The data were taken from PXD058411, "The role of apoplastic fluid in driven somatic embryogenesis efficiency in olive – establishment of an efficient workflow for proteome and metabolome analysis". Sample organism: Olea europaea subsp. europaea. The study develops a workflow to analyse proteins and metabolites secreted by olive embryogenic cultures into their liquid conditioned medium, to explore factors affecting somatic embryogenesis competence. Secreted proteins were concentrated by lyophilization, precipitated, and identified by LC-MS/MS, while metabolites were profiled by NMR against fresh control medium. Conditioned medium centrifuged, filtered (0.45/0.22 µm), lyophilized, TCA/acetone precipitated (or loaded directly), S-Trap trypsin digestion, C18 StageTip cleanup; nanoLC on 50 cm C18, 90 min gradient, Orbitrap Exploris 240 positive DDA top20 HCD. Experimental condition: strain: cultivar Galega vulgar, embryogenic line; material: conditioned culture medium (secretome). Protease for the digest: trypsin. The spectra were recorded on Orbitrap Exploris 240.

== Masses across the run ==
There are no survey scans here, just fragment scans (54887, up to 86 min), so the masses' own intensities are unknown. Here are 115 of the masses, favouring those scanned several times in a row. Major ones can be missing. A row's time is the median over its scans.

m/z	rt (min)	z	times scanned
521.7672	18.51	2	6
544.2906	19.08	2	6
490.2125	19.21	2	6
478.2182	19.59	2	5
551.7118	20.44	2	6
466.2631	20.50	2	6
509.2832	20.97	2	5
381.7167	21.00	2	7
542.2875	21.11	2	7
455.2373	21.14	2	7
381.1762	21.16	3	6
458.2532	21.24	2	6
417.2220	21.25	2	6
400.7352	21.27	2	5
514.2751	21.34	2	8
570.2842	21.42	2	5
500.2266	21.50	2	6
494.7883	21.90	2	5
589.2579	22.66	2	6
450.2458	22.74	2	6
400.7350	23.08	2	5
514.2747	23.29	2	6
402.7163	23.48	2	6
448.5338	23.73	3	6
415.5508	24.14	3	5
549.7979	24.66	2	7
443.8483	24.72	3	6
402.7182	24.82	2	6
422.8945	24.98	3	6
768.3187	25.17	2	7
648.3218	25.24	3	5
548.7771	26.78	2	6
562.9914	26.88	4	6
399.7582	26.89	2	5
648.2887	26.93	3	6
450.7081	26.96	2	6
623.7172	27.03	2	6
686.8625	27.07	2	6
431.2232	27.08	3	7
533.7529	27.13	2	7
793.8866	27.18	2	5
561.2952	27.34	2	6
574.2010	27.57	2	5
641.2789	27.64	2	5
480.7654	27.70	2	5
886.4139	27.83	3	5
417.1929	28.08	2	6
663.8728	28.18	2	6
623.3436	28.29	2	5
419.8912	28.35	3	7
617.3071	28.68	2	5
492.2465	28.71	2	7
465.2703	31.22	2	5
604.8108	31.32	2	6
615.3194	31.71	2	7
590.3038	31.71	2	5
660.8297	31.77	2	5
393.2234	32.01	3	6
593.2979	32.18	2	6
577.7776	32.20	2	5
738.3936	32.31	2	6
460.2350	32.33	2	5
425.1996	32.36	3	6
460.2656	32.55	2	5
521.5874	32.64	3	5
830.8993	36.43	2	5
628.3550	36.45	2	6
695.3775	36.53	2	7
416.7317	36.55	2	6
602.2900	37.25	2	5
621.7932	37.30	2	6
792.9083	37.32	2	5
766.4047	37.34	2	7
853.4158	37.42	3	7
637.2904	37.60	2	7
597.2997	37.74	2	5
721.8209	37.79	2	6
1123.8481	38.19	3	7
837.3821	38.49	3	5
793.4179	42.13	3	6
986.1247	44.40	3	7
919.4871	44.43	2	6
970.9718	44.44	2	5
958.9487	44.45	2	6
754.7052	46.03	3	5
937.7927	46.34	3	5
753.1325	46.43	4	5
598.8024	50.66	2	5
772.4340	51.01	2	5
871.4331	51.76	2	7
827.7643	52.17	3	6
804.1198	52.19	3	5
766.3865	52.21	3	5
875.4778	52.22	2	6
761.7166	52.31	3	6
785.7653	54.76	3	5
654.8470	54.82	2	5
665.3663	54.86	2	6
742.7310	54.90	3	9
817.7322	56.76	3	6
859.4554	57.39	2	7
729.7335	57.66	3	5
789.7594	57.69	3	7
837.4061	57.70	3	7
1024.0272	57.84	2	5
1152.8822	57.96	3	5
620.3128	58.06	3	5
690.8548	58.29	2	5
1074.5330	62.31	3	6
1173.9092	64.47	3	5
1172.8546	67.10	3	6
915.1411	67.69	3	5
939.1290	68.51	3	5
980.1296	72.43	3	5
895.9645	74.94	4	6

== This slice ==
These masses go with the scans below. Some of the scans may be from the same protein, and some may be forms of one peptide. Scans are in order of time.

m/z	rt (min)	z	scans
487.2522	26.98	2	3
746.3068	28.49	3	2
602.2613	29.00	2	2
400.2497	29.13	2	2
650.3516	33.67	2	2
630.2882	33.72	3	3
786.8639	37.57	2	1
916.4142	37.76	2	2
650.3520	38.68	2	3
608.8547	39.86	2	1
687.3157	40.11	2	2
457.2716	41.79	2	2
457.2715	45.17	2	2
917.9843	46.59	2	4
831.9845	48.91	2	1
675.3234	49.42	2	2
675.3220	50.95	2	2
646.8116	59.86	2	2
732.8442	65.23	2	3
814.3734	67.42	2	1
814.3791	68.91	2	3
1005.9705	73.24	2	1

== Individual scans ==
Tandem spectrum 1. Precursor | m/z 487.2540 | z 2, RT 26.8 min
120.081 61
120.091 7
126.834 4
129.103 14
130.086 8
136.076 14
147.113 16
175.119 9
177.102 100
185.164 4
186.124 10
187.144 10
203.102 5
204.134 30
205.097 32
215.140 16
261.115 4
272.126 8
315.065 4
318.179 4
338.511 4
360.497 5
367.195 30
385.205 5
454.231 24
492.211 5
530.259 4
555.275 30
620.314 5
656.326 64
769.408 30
Marked peaks:
  147.11 y1
  204.13 y2
  367.20 y3
  454.23 y4
  555.28 y5
  656.33 y6
  769.41 y7
  385.21 y7^2
  205.10 b2
  318.18 b3
  129.10 y1-H2O
  130.09 y1-NH3
  186.12 y2-H2O
  177.10 a2
  187.14 int(IT-CO)
  203.10 int(TT)
  215.14 int(IT)
  120.08 imm. F
  136.08 imm. Y
What it could be:
#1 GFITTSYGK - secure
Protein: a variant or close relative of Gnk2-homologous domain-containing protein (OLEA9_A061082, A0A8S0PDB5)

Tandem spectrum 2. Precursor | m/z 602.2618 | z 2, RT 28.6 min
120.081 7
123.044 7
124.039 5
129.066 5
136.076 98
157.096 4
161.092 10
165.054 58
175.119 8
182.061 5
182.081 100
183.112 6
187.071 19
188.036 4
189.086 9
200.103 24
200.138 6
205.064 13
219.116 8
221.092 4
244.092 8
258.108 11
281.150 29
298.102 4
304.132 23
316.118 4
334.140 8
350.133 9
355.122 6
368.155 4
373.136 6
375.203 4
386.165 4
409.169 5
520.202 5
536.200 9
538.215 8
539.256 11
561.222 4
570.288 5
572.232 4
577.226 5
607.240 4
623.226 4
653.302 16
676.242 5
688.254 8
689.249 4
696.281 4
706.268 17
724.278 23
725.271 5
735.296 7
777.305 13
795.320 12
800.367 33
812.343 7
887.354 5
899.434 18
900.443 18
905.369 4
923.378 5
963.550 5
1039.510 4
Marked peaks:
  182.08 y1
  281.15 y2
  189.09 b2
  409.17 b4
  538.22 b5
  724.28 b7
  795.32 b8
  923.38 b9
  334.14 b3-H2O
  520.20 b5-H2O
  577.23 b6-H2O
  706.27 b7-H2O
  777.31 b8-H2O
  905.37 b9-H2O
  161.09 a2
  696.28 a7
  187.07 int(GE)
  200.10 int(AQ)
  221.09 int(YG)
  244.09 int(GEG)
  258.11 int(GEA)
  350.13 int(YGE)
  373.14 int(GEGE)
  386.17 int(GEAQ)
  136.08 imm. Y
What it could be:
#1 TSYGEGEAQVY - secure
Protein: Gnk2-homologous domain-containing protein (OLEA9_A061082, A0A8S0PDB5)

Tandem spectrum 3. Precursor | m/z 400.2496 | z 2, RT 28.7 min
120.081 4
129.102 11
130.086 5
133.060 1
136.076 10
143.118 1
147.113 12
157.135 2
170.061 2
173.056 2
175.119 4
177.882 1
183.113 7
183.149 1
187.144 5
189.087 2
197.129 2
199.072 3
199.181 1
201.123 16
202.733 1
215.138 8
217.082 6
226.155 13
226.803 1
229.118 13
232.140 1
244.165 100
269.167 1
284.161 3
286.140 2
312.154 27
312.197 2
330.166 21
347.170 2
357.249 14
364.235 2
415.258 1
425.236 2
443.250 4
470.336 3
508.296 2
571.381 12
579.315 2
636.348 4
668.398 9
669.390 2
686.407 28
Marked peaks:
  147.11 y1
  244.17 y2
  357.25 y3
  470.34 y4
  571.38 y5
  686.41 y6
  229.12 b2
  330.17 b3
  443.25 b4
  129.10 y1-H2O
  130.09 y1-NH3
  226.16 y2-H2O
  668.40 y6-H2O
  312.15 b3-H2O
  425.24 b4-H2O
  201.12 a2
  187.14 int(TL-CO)
  189.09 int(DT-CO)
  197.13 int(TL-H2O)
  199.07 int(DT-H2O)
  215.14 int(TL)
  217.08 int(DT)
What it could be:
#1 IDTLLPK - secure
Protein: Gnk2-homologous domain-containing protein (OLEA9_A061082, A0A8S0PDB5)

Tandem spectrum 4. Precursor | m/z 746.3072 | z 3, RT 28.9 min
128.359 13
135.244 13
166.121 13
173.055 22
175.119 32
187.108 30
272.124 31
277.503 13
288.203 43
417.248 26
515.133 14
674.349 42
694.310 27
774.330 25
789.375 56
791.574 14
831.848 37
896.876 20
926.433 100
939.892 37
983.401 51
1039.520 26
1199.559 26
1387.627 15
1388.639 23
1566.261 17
Marked peaks:
  175.12 y1
  288.20 y2
  417.25 y3
  674.35 y6
  789.38 y7
  926.43 y8
  1039.52 y9
  1199.56 y10
  1387.63 y12
  694.31 y12^2
  774.33 y13^2
  831.85 y14^2
  939.89 y16^2
  983.40 y17^2
  173.06 b2
  272.12 b3
  187.11 int(VS)
  1388.64 y12 13C
What it could be:
#1 GDVSSEDC[+57.0215]STC[+57.0215]IHDAADEIR - secure
Protein: Gnk2-homologous domain-containing protein (OLEA9_A061082, A0A8S0PDB5)

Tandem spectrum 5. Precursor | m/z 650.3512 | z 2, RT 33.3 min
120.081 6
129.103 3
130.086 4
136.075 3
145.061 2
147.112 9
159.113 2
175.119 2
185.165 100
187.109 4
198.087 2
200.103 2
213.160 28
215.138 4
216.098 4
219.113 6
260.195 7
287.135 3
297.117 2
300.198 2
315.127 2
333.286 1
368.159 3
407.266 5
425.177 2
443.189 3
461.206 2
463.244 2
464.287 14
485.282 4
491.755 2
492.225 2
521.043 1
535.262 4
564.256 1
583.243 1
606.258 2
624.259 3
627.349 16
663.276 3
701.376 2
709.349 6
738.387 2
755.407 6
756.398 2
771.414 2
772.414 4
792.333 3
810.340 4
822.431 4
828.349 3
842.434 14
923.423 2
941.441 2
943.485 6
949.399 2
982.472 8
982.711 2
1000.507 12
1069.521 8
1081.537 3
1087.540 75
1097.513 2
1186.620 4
Marked peaks:
  147.11 y1
  260.20 y2
  407.27 y3
  464.29 y4
  627.35 y5
  755.41 y6
  842.43 y7
  943.49 y8
  1000.51 y9
  1087.54 y10
  213.16 b2
  129.10 y1-H2O
  130.09 y1-NH3
  738.39 y6-NH3
  463.24 y8-H2O^2
  491.76 y9-H2O^2
  1069.52 y10-H2O
  185.17 a2
  145.06 int(SG)
  159.11 int(VS-CO)
  187.11 int(VS)
  198.09 int(SQ-H2O)
  216.10 int(SQ)
  368.16 int(YGF)
  120.08 imm. F
  136.08 imm. Y
What it could be:
#1 LVSGTSQYGFIK - secure
Protein: a variant or close relative of Gnk2-homologous domain-containing protein (OLEA9_A061082, A0A8S0PDB5)

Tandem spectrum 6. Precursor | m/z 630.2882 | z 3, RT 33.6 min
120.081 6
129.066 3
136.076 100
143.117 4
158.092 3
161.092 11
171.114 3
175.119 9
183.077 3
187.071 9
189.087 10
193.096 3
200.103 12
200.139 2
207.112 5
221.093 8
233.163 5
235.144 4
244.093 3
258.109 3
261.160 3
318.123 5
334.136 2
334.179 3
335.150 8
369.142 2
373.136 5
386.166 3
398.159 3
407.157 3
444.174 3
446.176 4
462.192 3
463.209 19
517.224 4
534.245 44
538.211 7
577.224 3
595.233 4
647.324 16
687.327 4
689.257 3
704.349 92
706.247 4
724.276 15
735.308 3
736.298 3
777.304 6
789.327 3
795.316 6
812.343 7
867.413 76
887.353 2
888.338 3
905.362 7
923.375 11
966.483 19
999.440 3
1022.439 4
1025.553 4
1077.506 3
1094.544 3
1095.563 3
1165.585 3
Compared with scan 2, this peptide measures about 685.33 Da heavier. Shared peaks include that scan's b2, b5, b7, b8 and b9. Shifted by that mass: that scan's y1 to 867.41 (y7 here), y2 to 966.48 (y8 here).
Marked peaks:
  175.12 y1
  335.15 y2
  463.21 y3
  534.25 y4
  647.32 y5
  704.35 y6
  867.41 y7
  966.48 y8
  1094.54 y9
  1165.59 y10
  189.09 b2
  538.21 b5
  595.23 b6
  724.28 b7
  795.32 b8
  923.38 b9
  1022.44 b10
  158.09 y1-NH3
  318.12 y2-NH3
  517.22 y4-NH3
  687.33 y6-NH3
  1077.51 y9-NH3
  334.14 b3-H2O
  577.22 b6-H2O
  777.30 b8-H2O
  905.36 b9-H2O
  161.09 a2
  143.12 int(GL-CO)
  171.11 int(GL)
  187.07 int(GE)
  193.10 int(YG-CO)
  200.10 int(AQ)
  221.09 int(YG)
  244.09 int(GEG)
  258.11 int(GEA)
  334.18 int(YGL)
  373.14 int(GEGE)
  386.17 int(GEAQ)
  407.16 int(YGEG)
  136.08 imm. Y
What it could be:
#1 TSYGEGEAQVYGLAQC[+57.0215]R - secure
Protein: Gnk2-homologous domain-containing protein (OLEA9_A061082, A0A8S0PDB5)

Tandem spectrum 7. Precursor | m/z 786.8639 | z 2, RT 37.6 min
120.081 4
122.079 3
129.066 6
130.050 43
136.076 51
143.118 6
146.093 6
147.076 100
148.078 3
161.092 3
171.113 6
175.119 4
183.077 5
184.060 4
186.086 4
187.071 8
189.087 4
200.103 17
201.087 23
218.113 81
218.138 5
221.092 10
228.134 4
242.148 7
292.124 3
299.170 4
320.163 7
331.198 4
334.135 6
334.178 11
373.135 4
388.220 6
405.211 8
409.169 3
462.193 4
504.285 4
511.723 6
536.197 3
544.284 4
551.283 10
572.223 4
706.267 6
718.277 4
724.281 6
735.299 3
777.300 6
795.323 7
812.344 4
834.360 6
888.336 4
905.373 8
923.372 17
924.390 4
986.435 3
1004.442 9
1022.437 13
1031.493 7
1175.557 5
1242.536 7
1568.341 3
Compared with scan 6, the neutral mass is about 316.13 Da lighter. The peaks in common include scan 6's b2, b7, b8, b9 and b10. Shifted by that mass: that scan's y3 to 147.08 (y1 here), y4 to 218.11 (y2 here), y5 to 331.20 (y3 here), y6 to 388.22 (y4 here), y7 to 551.28 (y5 here).
Marked peaks:
  147.08 y1
  218.11 y2
  331.20 y3
  388.22 y4
  551.28 y5
  189.09 b2
  409.17 b4
  724.28 b7
  795.32 b8
  923.37 b9
  1022.44 b10
  1242.54 b12
  129.07 y1-H2O
  130.05 y1-NH3
  200.10 y2-H2O
  201.09 y2-NH3
  334.14 b3-H2O
  706.27 b7-H2O
  777.30 b8-H2O
  905.37 b9-H2O
  1004.44 b10-H2O
  161.09 a2
  143.12 int(GL-CO)
  171.11 int(GL)
  187.07 int(GE)
  221.09 int(YG)
  228.13 int(QV)
  242.15 int(GLA)
  299.17 int(AQV)
  320.16 int(VYG)
  334.18 int(YGL)
  373.14 int(GEGE)
  405.21 int(YGLA)
  136.08 imm. Y
  148.08 y1 13C
What it could be:
#1 TSYGEGEAQVYGLAQ - secure
Protein: Gnk2-homologous domain-containing protein (OLEA9_A061082, A0A8S0PDB5)

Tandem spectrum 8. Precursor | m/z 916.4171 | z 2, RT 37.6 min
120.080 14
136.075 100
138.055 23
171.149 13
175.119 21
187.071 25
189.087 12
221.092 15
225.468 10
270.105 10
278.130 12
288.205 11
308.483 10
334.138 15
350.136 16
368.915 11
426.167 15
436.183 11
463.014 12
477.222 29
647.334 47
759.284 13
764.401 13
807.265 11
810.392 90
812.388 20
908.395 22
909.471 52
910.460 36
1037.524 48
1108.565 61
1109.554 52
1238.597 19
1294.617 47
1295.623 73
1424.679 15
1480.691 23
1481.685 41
Compared with scan 6, this peptide measures about 57.02 Da lighter. The peaks in common include that scan's b2 and y1. Moved by the same mass: that scan's y2 to 278.13, y4 to 477.22, y6 to 647.33, y7 to 810.39, y8 to 909.47.
Marked peaks:
  175.12 y1
  278.13 y2
  477.22 y4
  647.33 y6
  810.39 y7
  909.47 y8
  1037.52 y9
  1108.57 y10
  1294.62 y12
  1480.69 y14
  189.09 b2
  334.14 b3-H2O
  187.07 int(GE)
  221.09 int(YG)
  350.14 int(YGE)
  136.08 imm. Y
  1295.62 y12 13C
  1481.69 y14 13C
What it could be:
#1 TSYGEGEAQVYGLAQCR - secure
Protein: Gnk2-homologous domain-containing protein (OLEA9_A061082, A0A8S0PDB5)

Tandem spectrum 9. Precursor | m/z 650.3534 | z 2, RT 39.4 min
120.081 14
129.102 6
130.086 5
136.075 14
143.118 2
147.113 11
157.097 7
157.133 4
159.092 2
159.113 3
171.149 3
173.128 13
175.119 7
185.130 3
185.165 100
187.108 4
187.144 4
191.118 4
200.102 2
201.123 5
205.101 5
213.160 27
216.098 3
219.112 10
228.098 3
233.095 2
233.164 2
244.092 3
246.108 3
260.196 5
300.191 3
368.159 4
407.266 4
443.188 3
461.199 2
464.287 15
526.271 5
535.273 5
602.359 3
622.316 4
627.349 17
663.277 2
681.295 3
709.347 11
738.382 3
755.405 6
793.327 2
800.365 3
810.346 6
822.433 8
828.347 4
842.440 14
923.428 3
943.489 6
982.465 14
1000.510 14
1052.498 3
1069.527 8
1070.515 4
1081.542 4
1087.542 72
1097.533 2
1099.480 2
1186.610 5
The same precursor as scan 5, but 6 min later. Recurring here: scan 5's y3, y4, y5, y6, y7, y8, y9 and y10.
Marked peaks:
  147.11 y1
  260.20 y2
  407.27 y3
  464.29 y4
  627.35 y5
  755.41 y6
  842.44 y7
  943.49 y8
  1000.51 y9
  1087.54 y10
  1186.61 y11
  213.16 b2
  300.19 b3
  129.10 y1-H2O
  130.09 y1-NH3
  738.38 y6-NH3
  1069.53 y10-H2O
  1070.52 y10-NH3
  535.27 y10-H2O^2
  185.17 a2
  159.11 int(VS-CO)
  187.11 int(VS)
  216.10 int(SQ)
  228.10 int(SGT-H2O)
  246.11 int(SGT)
  368.16 int(YGF)
  120.08 imm. F
  136.08 imm. Y
What it could be:
#1 LVSGTSQYGFIK - secure
Protein: a variant or close relative of Gnk2-homologous domain-containing protein (OLEA9_A061082, A0A8S0PDB5)

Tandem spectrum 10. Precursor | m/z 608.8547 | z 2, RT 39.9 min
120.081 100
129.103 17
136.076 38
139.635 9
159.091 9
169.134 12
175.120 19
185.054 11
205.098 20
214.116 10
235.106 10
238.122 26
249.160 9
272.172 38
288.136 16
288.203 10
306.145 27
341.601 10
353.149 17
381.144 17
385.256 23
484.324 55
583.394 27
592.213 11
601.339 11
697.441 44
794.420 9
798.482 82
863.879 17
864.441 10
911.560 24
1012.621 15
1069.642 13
Marked peaks:
  175.12 y1
  272.17 y2
  385.26 y3
  484.32 y4
  583.39 y5
  697.44 y6
  798.48 y7
  911.56 y8
  1012.62 y9
  1069.64 y10
  205.10 b2
  306.15 b3
  288.14 b3-H2O
  120.08 imm. F
What it could be:
#1 FGTLTNVVIPR - secure
Protein: Splicing factor U2af large subunit (OLEA9_A010815, A0A8S0TGE3)

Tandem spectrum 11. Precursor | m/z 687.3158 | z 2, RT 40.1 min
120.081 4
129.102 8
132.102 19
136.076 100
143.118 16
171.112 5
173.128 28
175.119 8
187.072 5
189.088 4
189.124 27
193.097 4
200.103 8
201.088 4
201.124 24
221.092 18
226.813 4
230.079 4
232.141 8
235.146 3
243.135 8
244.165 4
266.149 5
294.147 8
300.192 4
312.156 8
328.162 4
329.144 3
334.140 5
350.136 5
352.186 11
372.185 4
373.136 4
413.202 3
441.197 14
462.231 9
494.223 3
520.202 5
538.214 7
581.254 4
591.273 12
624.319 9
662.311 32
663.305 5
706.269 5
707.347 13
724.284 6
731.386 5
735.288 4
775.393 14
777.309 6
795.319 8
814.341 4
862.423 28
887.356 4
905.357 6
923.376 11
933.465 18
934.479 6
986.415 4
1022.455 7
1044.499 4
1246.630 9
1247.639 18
Compared with scan 2, this peptide measures about 170.11 Da heavier. The peaks in common include scan 2's b2, b5, b7, b8 and b9. Moved by the same mass: that scan's y1 to 352.19 (y3 here).
Marked peaks:
  132.10 y1
  189.12 y2
  352.19 y3
  189.09 b2
  538.21 b5
  724.28 b7
  795.32 b8
  923.38 b9
  1022.46 b10
  171.11 y2-H2O
  334.14 b3-H2O
  520.20 b5-H2O
  706.27 b7-H2O
  777.31 b8-H2O
  905.36 b9-H2O
  329.14 int(EAQ)
  350.14 int(YGE)
  373.14 int(GEGE)
  136.08 imm. Y
What it could be:
#1 TSYGEGEAQVYGL - secure
Protein: Gnk2-homologous domain-containing protein (OLEA9_A061082, A0A8S0PDB5)

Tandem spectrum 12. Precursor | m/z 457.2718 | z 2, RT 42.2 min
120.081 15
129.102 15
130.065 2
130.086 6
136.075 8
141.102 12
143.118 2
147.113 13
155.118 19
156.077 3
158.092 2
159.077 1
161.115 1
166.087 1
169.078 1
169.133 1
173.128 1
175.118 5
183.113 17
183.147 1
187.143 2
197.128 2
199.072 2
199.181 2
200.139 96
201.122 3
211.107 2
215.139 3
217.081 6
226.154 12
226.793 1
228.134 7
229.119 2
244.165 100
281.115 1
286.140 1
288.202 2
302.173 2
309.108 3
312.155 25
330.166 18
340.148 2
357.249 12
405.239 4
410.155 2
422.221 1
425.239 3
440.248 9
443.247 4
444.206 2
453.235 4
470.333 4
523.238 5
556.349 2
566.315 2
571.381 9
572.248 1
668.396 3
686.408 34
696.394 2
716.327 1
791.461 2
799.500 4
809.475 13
Relative to scan 3, this peptide measures about 114.04 Da heavier. The peaks in common include that scan's y1, y2, y3, y4, y5 and y6. Moved by the same mass: that scan's b3 to 444.21 (b4 here).
Marked peaks:
  147.11 y1
  244.17 y2
  357.25 y3
  470.33 y4
  571.38 y5
  686.41 y6
  228.13 b2
  444.21 b4
  129.10 y1-H2O
  130.09 y1-NH3
  226.15 y2-H2O
  668.40 y6-H2O
  211.11 b2-NH3
  200.14 a2
  187.14 int(TL-CO)
  197.13 int(TL-H2O)
  199.07 int(DT-H2O)
  201.12 int(ID-CO)
  215.14 int(TL)
  217.08 int(DT)
  229.12 int(ID)
  312.16 int(IDT-H2O)
  330.17 int(IDT)
  443.25 int(IDTL)
What it could be:
#1 NIDTLLPK - secure
Protein: Gnk2-homologous domain-containing protein (OLEA9_A061082, A0A8S0PDB5)

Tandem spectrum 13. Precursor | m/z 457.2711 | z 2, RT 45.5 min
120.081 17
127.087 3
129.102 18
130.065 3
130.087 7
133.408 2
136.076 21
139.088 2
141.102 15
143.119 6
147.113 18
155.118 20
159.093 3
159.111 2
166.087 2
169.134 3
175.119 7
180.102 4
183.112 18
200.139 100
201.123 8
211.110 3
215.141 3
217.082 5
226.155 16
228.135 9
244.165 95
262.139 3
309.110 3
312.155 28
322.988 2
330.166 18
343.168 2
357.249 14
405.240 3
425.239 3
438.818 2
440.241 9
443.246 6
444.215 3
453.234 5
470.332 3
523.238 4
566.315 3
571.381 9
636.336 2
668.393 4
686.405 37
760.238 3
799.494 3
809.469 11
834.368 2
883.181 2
The same precursor as scan 12, but 3 min later. Shared peaks include scan 12's b2, b4, y1, y2, y3, y4, y5 and y6.
Marked peaks:
  147.11 y1
  244.17 y2
  357.25 y3
  470.33 y4
  571.38 y5
  686.41 y6
  799.49 y7
  228.14 b2
  343.17 b3
  444.22 b4
  129.10 y1-H2O
  130.09 y1-NH3
  226.16 y2-H2O
  668.39 y6-H2O
  211.11 b2-NH3
  200.14 a2
  217.08 int(DT)
  312.16 int(IDT-H2O)
  330.17 int(IDT)
  443.25 int(IDTL)
What it could be:
#1 NIDTLLPK - secure
Protein: Gnk2-homologous domain-containing protein (OLEA9_A061082, A0A8S0PDB5)

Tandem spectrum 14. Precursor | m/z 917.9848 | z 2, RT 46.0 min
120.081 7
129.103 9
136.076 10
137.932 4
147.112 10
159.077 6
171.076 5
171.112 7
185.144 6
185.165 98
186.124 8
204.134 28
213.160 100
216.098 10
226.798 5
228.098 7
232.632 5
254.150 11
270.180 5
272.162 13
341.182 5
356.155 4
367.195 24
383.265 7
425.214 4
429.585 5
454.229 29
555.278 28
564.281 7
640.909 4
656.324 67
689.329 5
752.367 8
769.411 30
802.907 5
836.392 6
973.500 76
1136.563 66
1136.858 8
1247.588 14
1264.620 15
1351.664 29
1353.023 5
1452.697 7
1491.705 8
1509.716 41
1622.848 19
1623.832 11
Compared with scan 1, this peptide measures about 861.46 Da heavier. Recurring here: that scan's y1, y2, y3, y4, y5, y6 and y7.
Marked peaks:
  147.11 y1
  204.13 y2
  367.20 y3
  454.23 y4
  555.28 y5
  656.32 y6
  769.41 y7
  973.50 y9
  1136.56 y10
  1264.62 y11
  1351.66 y12
  1452.70 y13
  1509.72 y14
  213.16 b2
  383.27 b4
  129.10 y1-H2O
  186.12 y2-H2O
  1247.59 y11-NH3
  1491.71 y14-H2O
  802.91 y15-H2O^2
  185.17 a2
  159.08 int(GT)
  171.11 int(LG)
  216.10 int(SQ)
  254.15 int(LGT-H2O)
  270.18 int(VLG)
  272.16 int(LGT)
  120.08 imm. F
  136.08 imm. Y
What it could be:
#1 LVLGTSQYGFITTSYGK - secure
Protein: a variant or close relative of Gnk2-homologous domain-containing protein (OLEA9_A061082, A0A8S0PDB5)

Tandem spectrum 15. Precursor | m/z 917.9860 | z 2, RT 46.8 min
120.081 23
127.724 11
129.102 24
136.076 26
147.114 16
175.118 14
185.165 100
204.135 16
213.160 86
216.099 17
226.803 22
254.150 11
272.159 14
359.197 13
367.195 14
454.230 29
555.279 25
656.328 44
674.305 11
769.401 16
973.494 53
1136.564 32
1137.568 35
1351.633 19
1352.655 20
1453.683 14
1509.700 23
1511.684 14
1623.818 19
Same precursor as scan 14. Shared peaks include scan 14's y3, y4, y5, y6, y7, y9, y10 and y14.
Marked peaks:
  147.11 y1
  204.14 y2
  367.20 y3
  454.23 y4
  555.28 y5
  656.33 y6
  769.40 y7
  973.49 y9
  1136.56 y10
  1351.63 y12
  1509.70 y14
  213.16 b2
  129.10 y1-H2O
  185.17 a2
  216.10 int(SQ)
  254.15 int(LGT-H2O)
  272.16 int(LGT)
  120.08 imm. F
  136.08 imm. Y
  1137.57 y10 13C
What it could be:
#1 LVLGTSQYGFITTSYGK - secure
Protein: a variant or close relative of Gnk2-homologous domain-containing protein (OLEA9_A061082, A0A8S0PDB5)

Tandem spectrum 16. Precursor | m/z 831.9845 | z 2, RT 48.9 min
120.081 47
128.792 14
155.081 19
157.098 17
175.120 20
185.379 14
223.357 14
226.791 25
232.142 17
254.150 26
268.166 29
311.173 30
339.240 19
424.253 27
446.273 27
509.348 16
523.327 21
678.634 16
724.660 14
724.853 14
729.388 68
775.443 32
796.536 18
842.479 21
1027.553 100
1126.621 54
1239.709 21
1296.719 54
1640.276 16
Marked peaks:
  175.12 y1
  232.14 y2
  446.27 y4
  729.39 y7
  842.48 y8
  1027.55 y10
  1126.62 y11
  1239.71 y12
  1296.72 y13
  775.44 y16^2
  268.17 b3
  424.25 b5
  155.08 int(PG)
  157.10 int(GV)
  254.15 int(PGV)
  311.17 int(PGVG)
  523.33 int(PGVGLV)
What it could be:
#1 LPGVGLVGQIPADTLGR - secure
Protein: Probable inactive receptor kinase At2g26730 (OLEA9_A112314, A0A8S0RDM7)

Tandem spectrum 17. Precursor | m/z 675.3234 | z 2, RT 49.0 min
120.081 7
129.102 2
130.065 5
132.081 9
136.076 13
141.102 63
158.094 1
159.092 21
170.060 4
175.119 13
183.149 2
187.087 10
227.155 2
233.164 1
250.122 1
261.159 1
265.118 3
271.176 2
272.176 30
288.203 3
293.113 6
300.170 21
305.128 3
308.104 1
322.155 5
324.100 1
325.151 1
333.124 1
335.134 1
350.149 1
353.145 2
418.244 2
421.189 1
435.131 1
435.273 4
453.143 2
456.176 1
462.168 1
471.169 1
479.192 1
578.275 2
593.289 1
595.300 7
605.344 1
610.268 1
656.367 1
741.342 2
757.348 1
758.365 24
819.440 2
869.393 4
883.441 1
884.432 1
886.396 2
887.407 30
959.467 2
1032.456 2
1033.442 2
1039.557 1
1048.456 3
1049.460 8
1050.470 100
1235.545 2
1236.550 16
Marked peaks:
  175.12 y1
  288.20 y2
  435.27 y3
  595.30 y4
  758.37 y5
  887.41 y6
  1050.47 y7
  1236.55 y8
  300.17 b2
  158.09 y1-NH3
  271.18 y2-NH3
  418.24 y3-NH3
  578.28 y4-NH3
  741.34 y5-NH3
  869.39 y6-H2O
  1032.46 y7-H2O
  1033.44 y7-NH3
  610.27 y8-NH3^2
  272.18 a2
  233.16 int(FL-CO)
  261.16 int(FL)
  265.12 int(YE-CO)
  293.11 int(YE)
  308.10 int(C[+57.0215]F)
  322.16 int(WY-CO)
  324.10 int(YC[+57.0215])
  350.15 int(WY)
  421.19 int(C[+57.0215]FL)
  435.13 int(EYC[+57.0215]-H2O)
  453.14 int(EYC[+57.0215])
  456.18 int(YEY)
  471.17 int(YC[+57.0215]F)
  479.19 int(WYE)
  120.08 imm. F
  136.08 imm. Y
  159.09 imm. W
What it could be:
#1 IWYEYC[+57.0215]FLR - secure
Protein: Gnk2-homologous domain-containing protein (OLEA9_A061082, A0A8S0PDB5)

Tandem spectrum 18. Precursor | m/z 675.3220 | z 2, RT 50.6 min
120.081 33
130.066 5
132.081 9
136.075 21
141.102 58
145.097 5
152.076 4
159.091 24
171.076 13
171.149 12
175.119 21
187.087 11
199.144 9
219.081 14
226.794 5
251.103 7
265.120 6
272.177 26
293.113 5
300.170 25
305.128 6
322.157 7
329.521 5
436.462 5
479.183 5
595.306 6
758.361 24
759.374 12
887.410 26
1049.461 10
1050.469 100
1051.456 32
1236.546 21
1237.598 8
Same precursor as scan 17, but 2 min later. Recurring here: scan 17's b2, y1, y4, y5, y6, y7 and y8.
Marked peaks:
  175.12 y1
  595.31 y4
  758.36 y5
  887.41 y6
  1050.47 y7
  1236.55 y8
  300.17 b2
  272.18 a2
  265.12 int(YE-CO)
  293.11 int(YE)
  120.08 imm. F
  136.08 imm. Y
  159.09 imm. W
What it could be:
#1 IWYEYC[+57.0215]FLR - secure
Protein: Gnk2-homologous domain-containing protein (OLEA9_A061082, A0A8S0PDB5)

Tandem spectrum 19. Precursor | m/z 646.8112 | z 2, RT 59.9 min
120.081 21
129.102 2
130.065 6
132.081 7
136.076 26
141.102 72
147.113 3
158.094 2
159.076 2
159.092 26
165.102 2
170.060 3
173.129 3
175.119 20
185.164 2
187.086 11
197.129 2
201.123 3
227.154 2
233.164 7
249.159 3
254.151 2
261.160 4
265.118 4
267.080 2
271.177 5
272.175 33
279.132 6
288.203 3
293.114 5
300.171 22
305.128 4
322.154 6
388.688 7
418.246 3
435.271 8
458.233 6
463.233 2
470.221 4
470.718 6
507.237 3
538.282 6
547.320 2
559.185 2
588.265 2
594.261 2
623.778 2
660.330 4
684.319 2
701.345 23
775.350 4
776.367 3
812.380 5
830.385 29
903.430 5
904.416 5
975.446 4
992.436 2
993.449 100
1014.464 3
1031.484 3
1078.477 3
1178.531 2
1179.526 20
Compared with scan 18, the neutral mass is about 57.02 Da lighter. The peaks in common include scan 18's b2 and y1. Shifted by that mass: scan 18's y4 to 538.28, y5 to 701.35, y6 to 830.39, y7 to 993.45, y8 to 1179.53.
Marked peaks:
  175.12 y1
  288.20 y2
  435.27 y3
  538.28 y4
  701.35 y5
  830.39 y6
  993.45 y7
  1179.53 y8
  300.17 b2
  463.23 b3
  158.09 y1-NH3
  271.18 y2-NH3
  418.25 y3-NH3
  684.32 y5-NH3
  812.38 y6-H2O
  975.45 y7-H2O
  272.18 a2
  233.16 int(FL-CO)
  261.16 int(FL)
  265.12 int(YE-CO)
  267.08 int(YC)
  293.11 int(YE)
  559.19 int(YEYC)
  120.08 imm. F
  136.08 imm. Y
  159.09 imm. W
What it could be:
#1 IWYEYCFLR - secure
Protein: Gnk2-homologous domain-containing protein (OLEA9_A061082, A0A8S0PDB5)

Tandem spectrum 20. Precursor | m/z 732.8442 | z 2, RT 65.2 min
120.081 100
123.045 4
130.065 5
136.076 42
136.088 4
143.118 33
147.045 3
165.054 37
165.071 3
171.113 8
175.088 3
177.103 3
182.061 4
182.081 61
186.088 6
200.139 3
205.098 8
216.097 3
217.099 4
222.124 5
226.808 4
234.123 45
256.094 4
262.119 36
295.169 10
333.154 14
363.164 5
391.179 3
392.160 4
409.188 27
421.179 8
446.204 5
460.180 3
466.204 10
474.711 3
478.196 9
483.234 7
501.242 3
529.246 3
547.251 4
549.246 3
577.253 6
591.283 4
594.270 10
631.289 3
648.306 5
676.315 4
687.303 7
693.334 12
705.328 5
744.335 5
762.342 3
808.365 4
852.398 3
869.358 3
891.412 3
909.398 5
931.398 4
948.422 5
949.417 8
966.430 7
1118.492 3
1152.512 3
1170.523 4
Marked peaks:
  182.08 y1
  295.17 y2
  262.12 b2
  409.19 b3
  466.20 b4
  594.27 b5
  693.33 b6
  808.37 b7
  909.40 b8
  966.43 b9
  1170.52 b11
  391.18 b3-H2O
  392.16 b3-NH3
  676.32 b6-NH3
  891.41 b8-H2O
  948.42 b9-H2O
  949.42 b9-NH3
  1152.51 b11-H2O
  234.12 a2
  143.12 int(GI-CO)
  171.11 int(GI)
  177.10 int(FG-CO)
  186.09 int(GQ)
  205.10 int(FG)
  333.15 int(FGQ)
  363.16 int(TGFG)
  120.08 imm. F
  136.08 imm. Y
What it could be:
#1 NFFGQVDTGFGIY - secure
Protein: Gnk2-homologous domain-containing protein (OLEA9_A061082, A0A8S0PDB5)

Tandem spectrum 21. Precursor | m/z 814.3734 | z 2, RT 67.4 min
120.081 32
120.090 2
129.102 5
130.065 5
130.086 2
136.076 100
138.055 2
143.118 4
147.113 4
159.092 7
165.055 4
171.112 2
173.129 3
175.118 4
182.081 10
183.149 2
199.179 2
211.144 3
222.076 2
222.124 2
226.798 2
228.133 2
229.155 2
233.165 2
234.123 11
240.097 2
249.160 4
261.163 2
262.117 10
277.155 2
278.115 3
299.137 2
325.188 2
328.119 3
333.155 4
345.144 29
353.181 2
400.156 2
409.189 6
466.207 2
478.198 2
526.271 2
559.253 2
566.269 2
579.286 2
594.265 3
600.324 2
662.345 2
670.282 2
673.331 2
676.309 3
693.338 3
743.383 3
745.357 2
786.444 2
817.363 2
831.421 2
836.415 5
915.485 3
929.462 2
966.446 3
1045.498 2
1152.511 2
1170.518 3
Relative to scan 20, the neutral mass is about 163.06 Da heavier. The peaks in common include that scan's b2, b3, b4, b5, b6, b9, b11 and y1.
Marked peaks:
  182.08 y1
  345.14 y2
  262.12 b2
  409.19 b3
  466.21 b4
  594.27 b5
  693.34 b6
  966.45 b9
  1170.52 b11
  676.31 b6-NH3
  1152.51 b11-H2O
  234.12 a2
  566.27 a5
  143.12 int(GI-CO)
  171.11 int(GI)
  228.13 int(QV)
  249.16 int(IY-CO)
  277.16 int(IY)
  333.16 int(FGQ)
  120.08 imm. F
  136.08 imm. Y
What it could be:
#1 NFFGQVDTGFGIYY - secure
Protein: Gnk2-homologous domain-containing protein (OLEA9_A061082, A0A8S0PDB5)

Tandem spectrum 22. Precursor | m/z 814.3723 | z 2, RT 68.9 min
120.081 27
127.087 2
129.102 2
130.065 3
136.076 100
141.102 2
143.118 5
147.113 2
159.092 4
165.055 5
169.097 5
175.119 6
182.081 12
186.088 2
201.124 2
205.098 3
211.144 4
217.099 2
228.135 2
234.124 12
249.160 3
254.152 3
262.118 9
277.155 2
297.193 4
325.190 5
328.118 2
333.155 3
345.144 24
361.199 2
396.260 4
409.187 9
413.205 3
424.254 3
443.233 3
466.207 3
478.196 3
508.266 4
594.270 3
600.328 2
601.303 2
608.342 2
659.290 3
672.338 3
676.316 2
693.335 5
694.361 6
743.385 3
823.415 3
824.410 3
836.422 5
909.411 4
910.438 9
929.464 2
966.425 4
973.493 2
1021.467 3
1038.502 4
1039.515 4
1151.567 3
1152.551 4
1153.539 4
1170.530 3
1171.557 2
The same precursor as scan 21. Recurring here: that scan's b3, b4, b5, b6, b9, b11, y1 and y2.
Marked peaks:
  182.08 y1
  345.14 y2
  262.12 b2
  409.19 b3
  466.21 b4
  594.27 b5
  693.34 b6
  909.41 b8
  966.43 b9
  1170.53 b11
  676.32 b6-NH3
  234.12 a2
  186.09 int(GQ)
  205.10 int(FG)
  228.14 int(QV)
  249.16 int(IY-CO)
  277.16 int(IY)
  333.16 int(FGQ)
  120.08 imm. F
  136.08 imm. Y
What it could be:
#1 NFFGQVDTGFGIYY - secure
Protein: Gnk2-homologous domain-containing protein (OLEA9_A061082, A0A8S0PDB5)

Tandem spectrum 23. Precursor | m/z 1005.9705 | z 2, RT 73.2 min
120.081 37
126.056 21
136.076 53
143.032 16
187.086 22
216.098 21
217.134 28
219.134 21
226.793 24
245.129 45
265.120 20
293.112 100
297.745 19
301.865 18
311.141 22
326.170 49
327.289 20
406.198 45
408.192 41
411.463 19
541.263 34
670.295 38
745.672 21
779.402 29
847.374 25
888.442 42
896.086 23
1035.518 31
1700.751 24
Marked peaks:
  219.13 y2
  888.44 y8
  1035.52 y9
  293.11 b2
  406.20 b3
  265.12 a2
  326.17 int(PLD)
  408.19 int(YPF)
  541.26 int(PLDSQ)
  120.08 imm. F
  136.08 imm. Y
What it could be:
#1 YELYPFYFPLDSQESL - probable
Protein: a variant or close relative of Gnk2-homologous domain-containing protein (OLEA9_A061082, A0A8S0PDB5)

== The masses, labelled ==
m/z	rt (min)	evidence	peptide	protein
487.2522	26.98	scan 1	GFITTSYGK	a variant or close relative of Gnk2-homologous domain-containing protein (A0A8S0PDB5)
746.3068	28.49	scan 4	GDVSSEDC[+57.0215]STC[+57.0215]IHDAADEIR	Gnk2-homologous domain-containing protein (A0A8S0PDB5)
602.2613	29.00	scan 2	TSYGEGEAQVY	Gnk2-homologous domain-containing protein (A0A8S0PDB5)
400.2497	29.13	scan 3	IDTLLPK	Gnk2-homologous domain-containing protein (A0A8S0PDB5)
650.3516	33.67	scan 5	LVSGTSQYGFIK	a variant or close relative of Gnk2-homologous domain-containing protein (A0A8S0PDB5)
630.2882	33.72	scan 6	TSYGEGEAQVYGLAQC[+57.0215]R	Gnk2-homologous domain-containing protein (A0A8S0PDB5)
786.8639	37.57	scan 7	TSYGEGEAQVYGLAQ	Gnk2-homologous domain-containing protein (A0A8S0PDB5)
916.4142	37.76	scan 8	TSYGEGEAQVYGLAQCR	Gnk2-homologous domain-containing protein (A0A8S0PDB5)
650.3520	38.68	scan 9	LVSGTSQYGFIK	a variant or close relative of Gnk2-homologous domain-containing protein (A0A8S0PDB5)
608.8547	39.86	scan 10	FGTLTNVVIPR	Splicing factor U2af large subunit (A0A8S0TGE3)
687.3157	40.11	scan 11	TSYGEGEAQVYGL	Gnk2-homologous domain-containing protein (A0A8S0PDB5)
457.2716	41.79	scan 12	NIDTLLPK	Gnk2-homologous domain-containing protein (A0A8S0PDB5)
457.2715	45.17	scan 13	NIDTLLPK	Gnk2-homologous domain-containing protein (A0A8S0PDB5)
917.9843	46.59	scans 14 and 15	LVLGTSQYGFITTSYGK	a variant or close relative of Gnk2-homologous domain-containing protein (A0A8S0PDB5)
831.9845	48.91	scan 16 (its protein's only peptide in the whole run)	LPGVGLVGQIPADTLGR	Probable inactive receptor kinase At2g26730 (A0A8S0RDM7) (rests on one peptide)
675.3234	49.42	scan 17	IWYEYC[+57.0215]FLR	Gnk2-homologous domain-containing protein (A0A8S0PDB5)
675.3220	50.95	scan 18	IWYEYC[+57.0215]FLR	Gnk2-homologous domain-containing protein (A0A8S0PDB5)
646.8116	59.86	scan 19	IWYEYCFLR	Gnk2-homologous domain-containing protein (A0A8S0PDB5)
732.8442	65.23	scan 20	NFFGQVDTGFGIY	Gnk2-homologous domain-containing protein (A0A8S0PDB5)
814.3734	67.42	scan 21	NFFGQVDTGFGIYY	Gnk2-homologous domain-containing protein (A0A8S0PDB5)
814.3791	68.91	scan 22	NFFGQVDTGFGIYY	Gnk2-homologous domain-containing protein (A0A8S0PDB5)
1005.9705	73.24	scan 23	YELYPFYFPLDSQESL	a variant or close relative of Gnk2-homologous domain-containing protein (A0A8S0PDB5)

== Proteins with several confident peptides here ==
- Scans 1, 2, 3, 4, 5, 6, 7, 8, 9, 11, 12, 13, 14, 15, 17, 18, 19, 20, 21, 22 and 23: 14 peptides of Gnk2-homologous domain-containing protein (OLEA9_A061082, A0A8S0PDB5) or of its close relatives.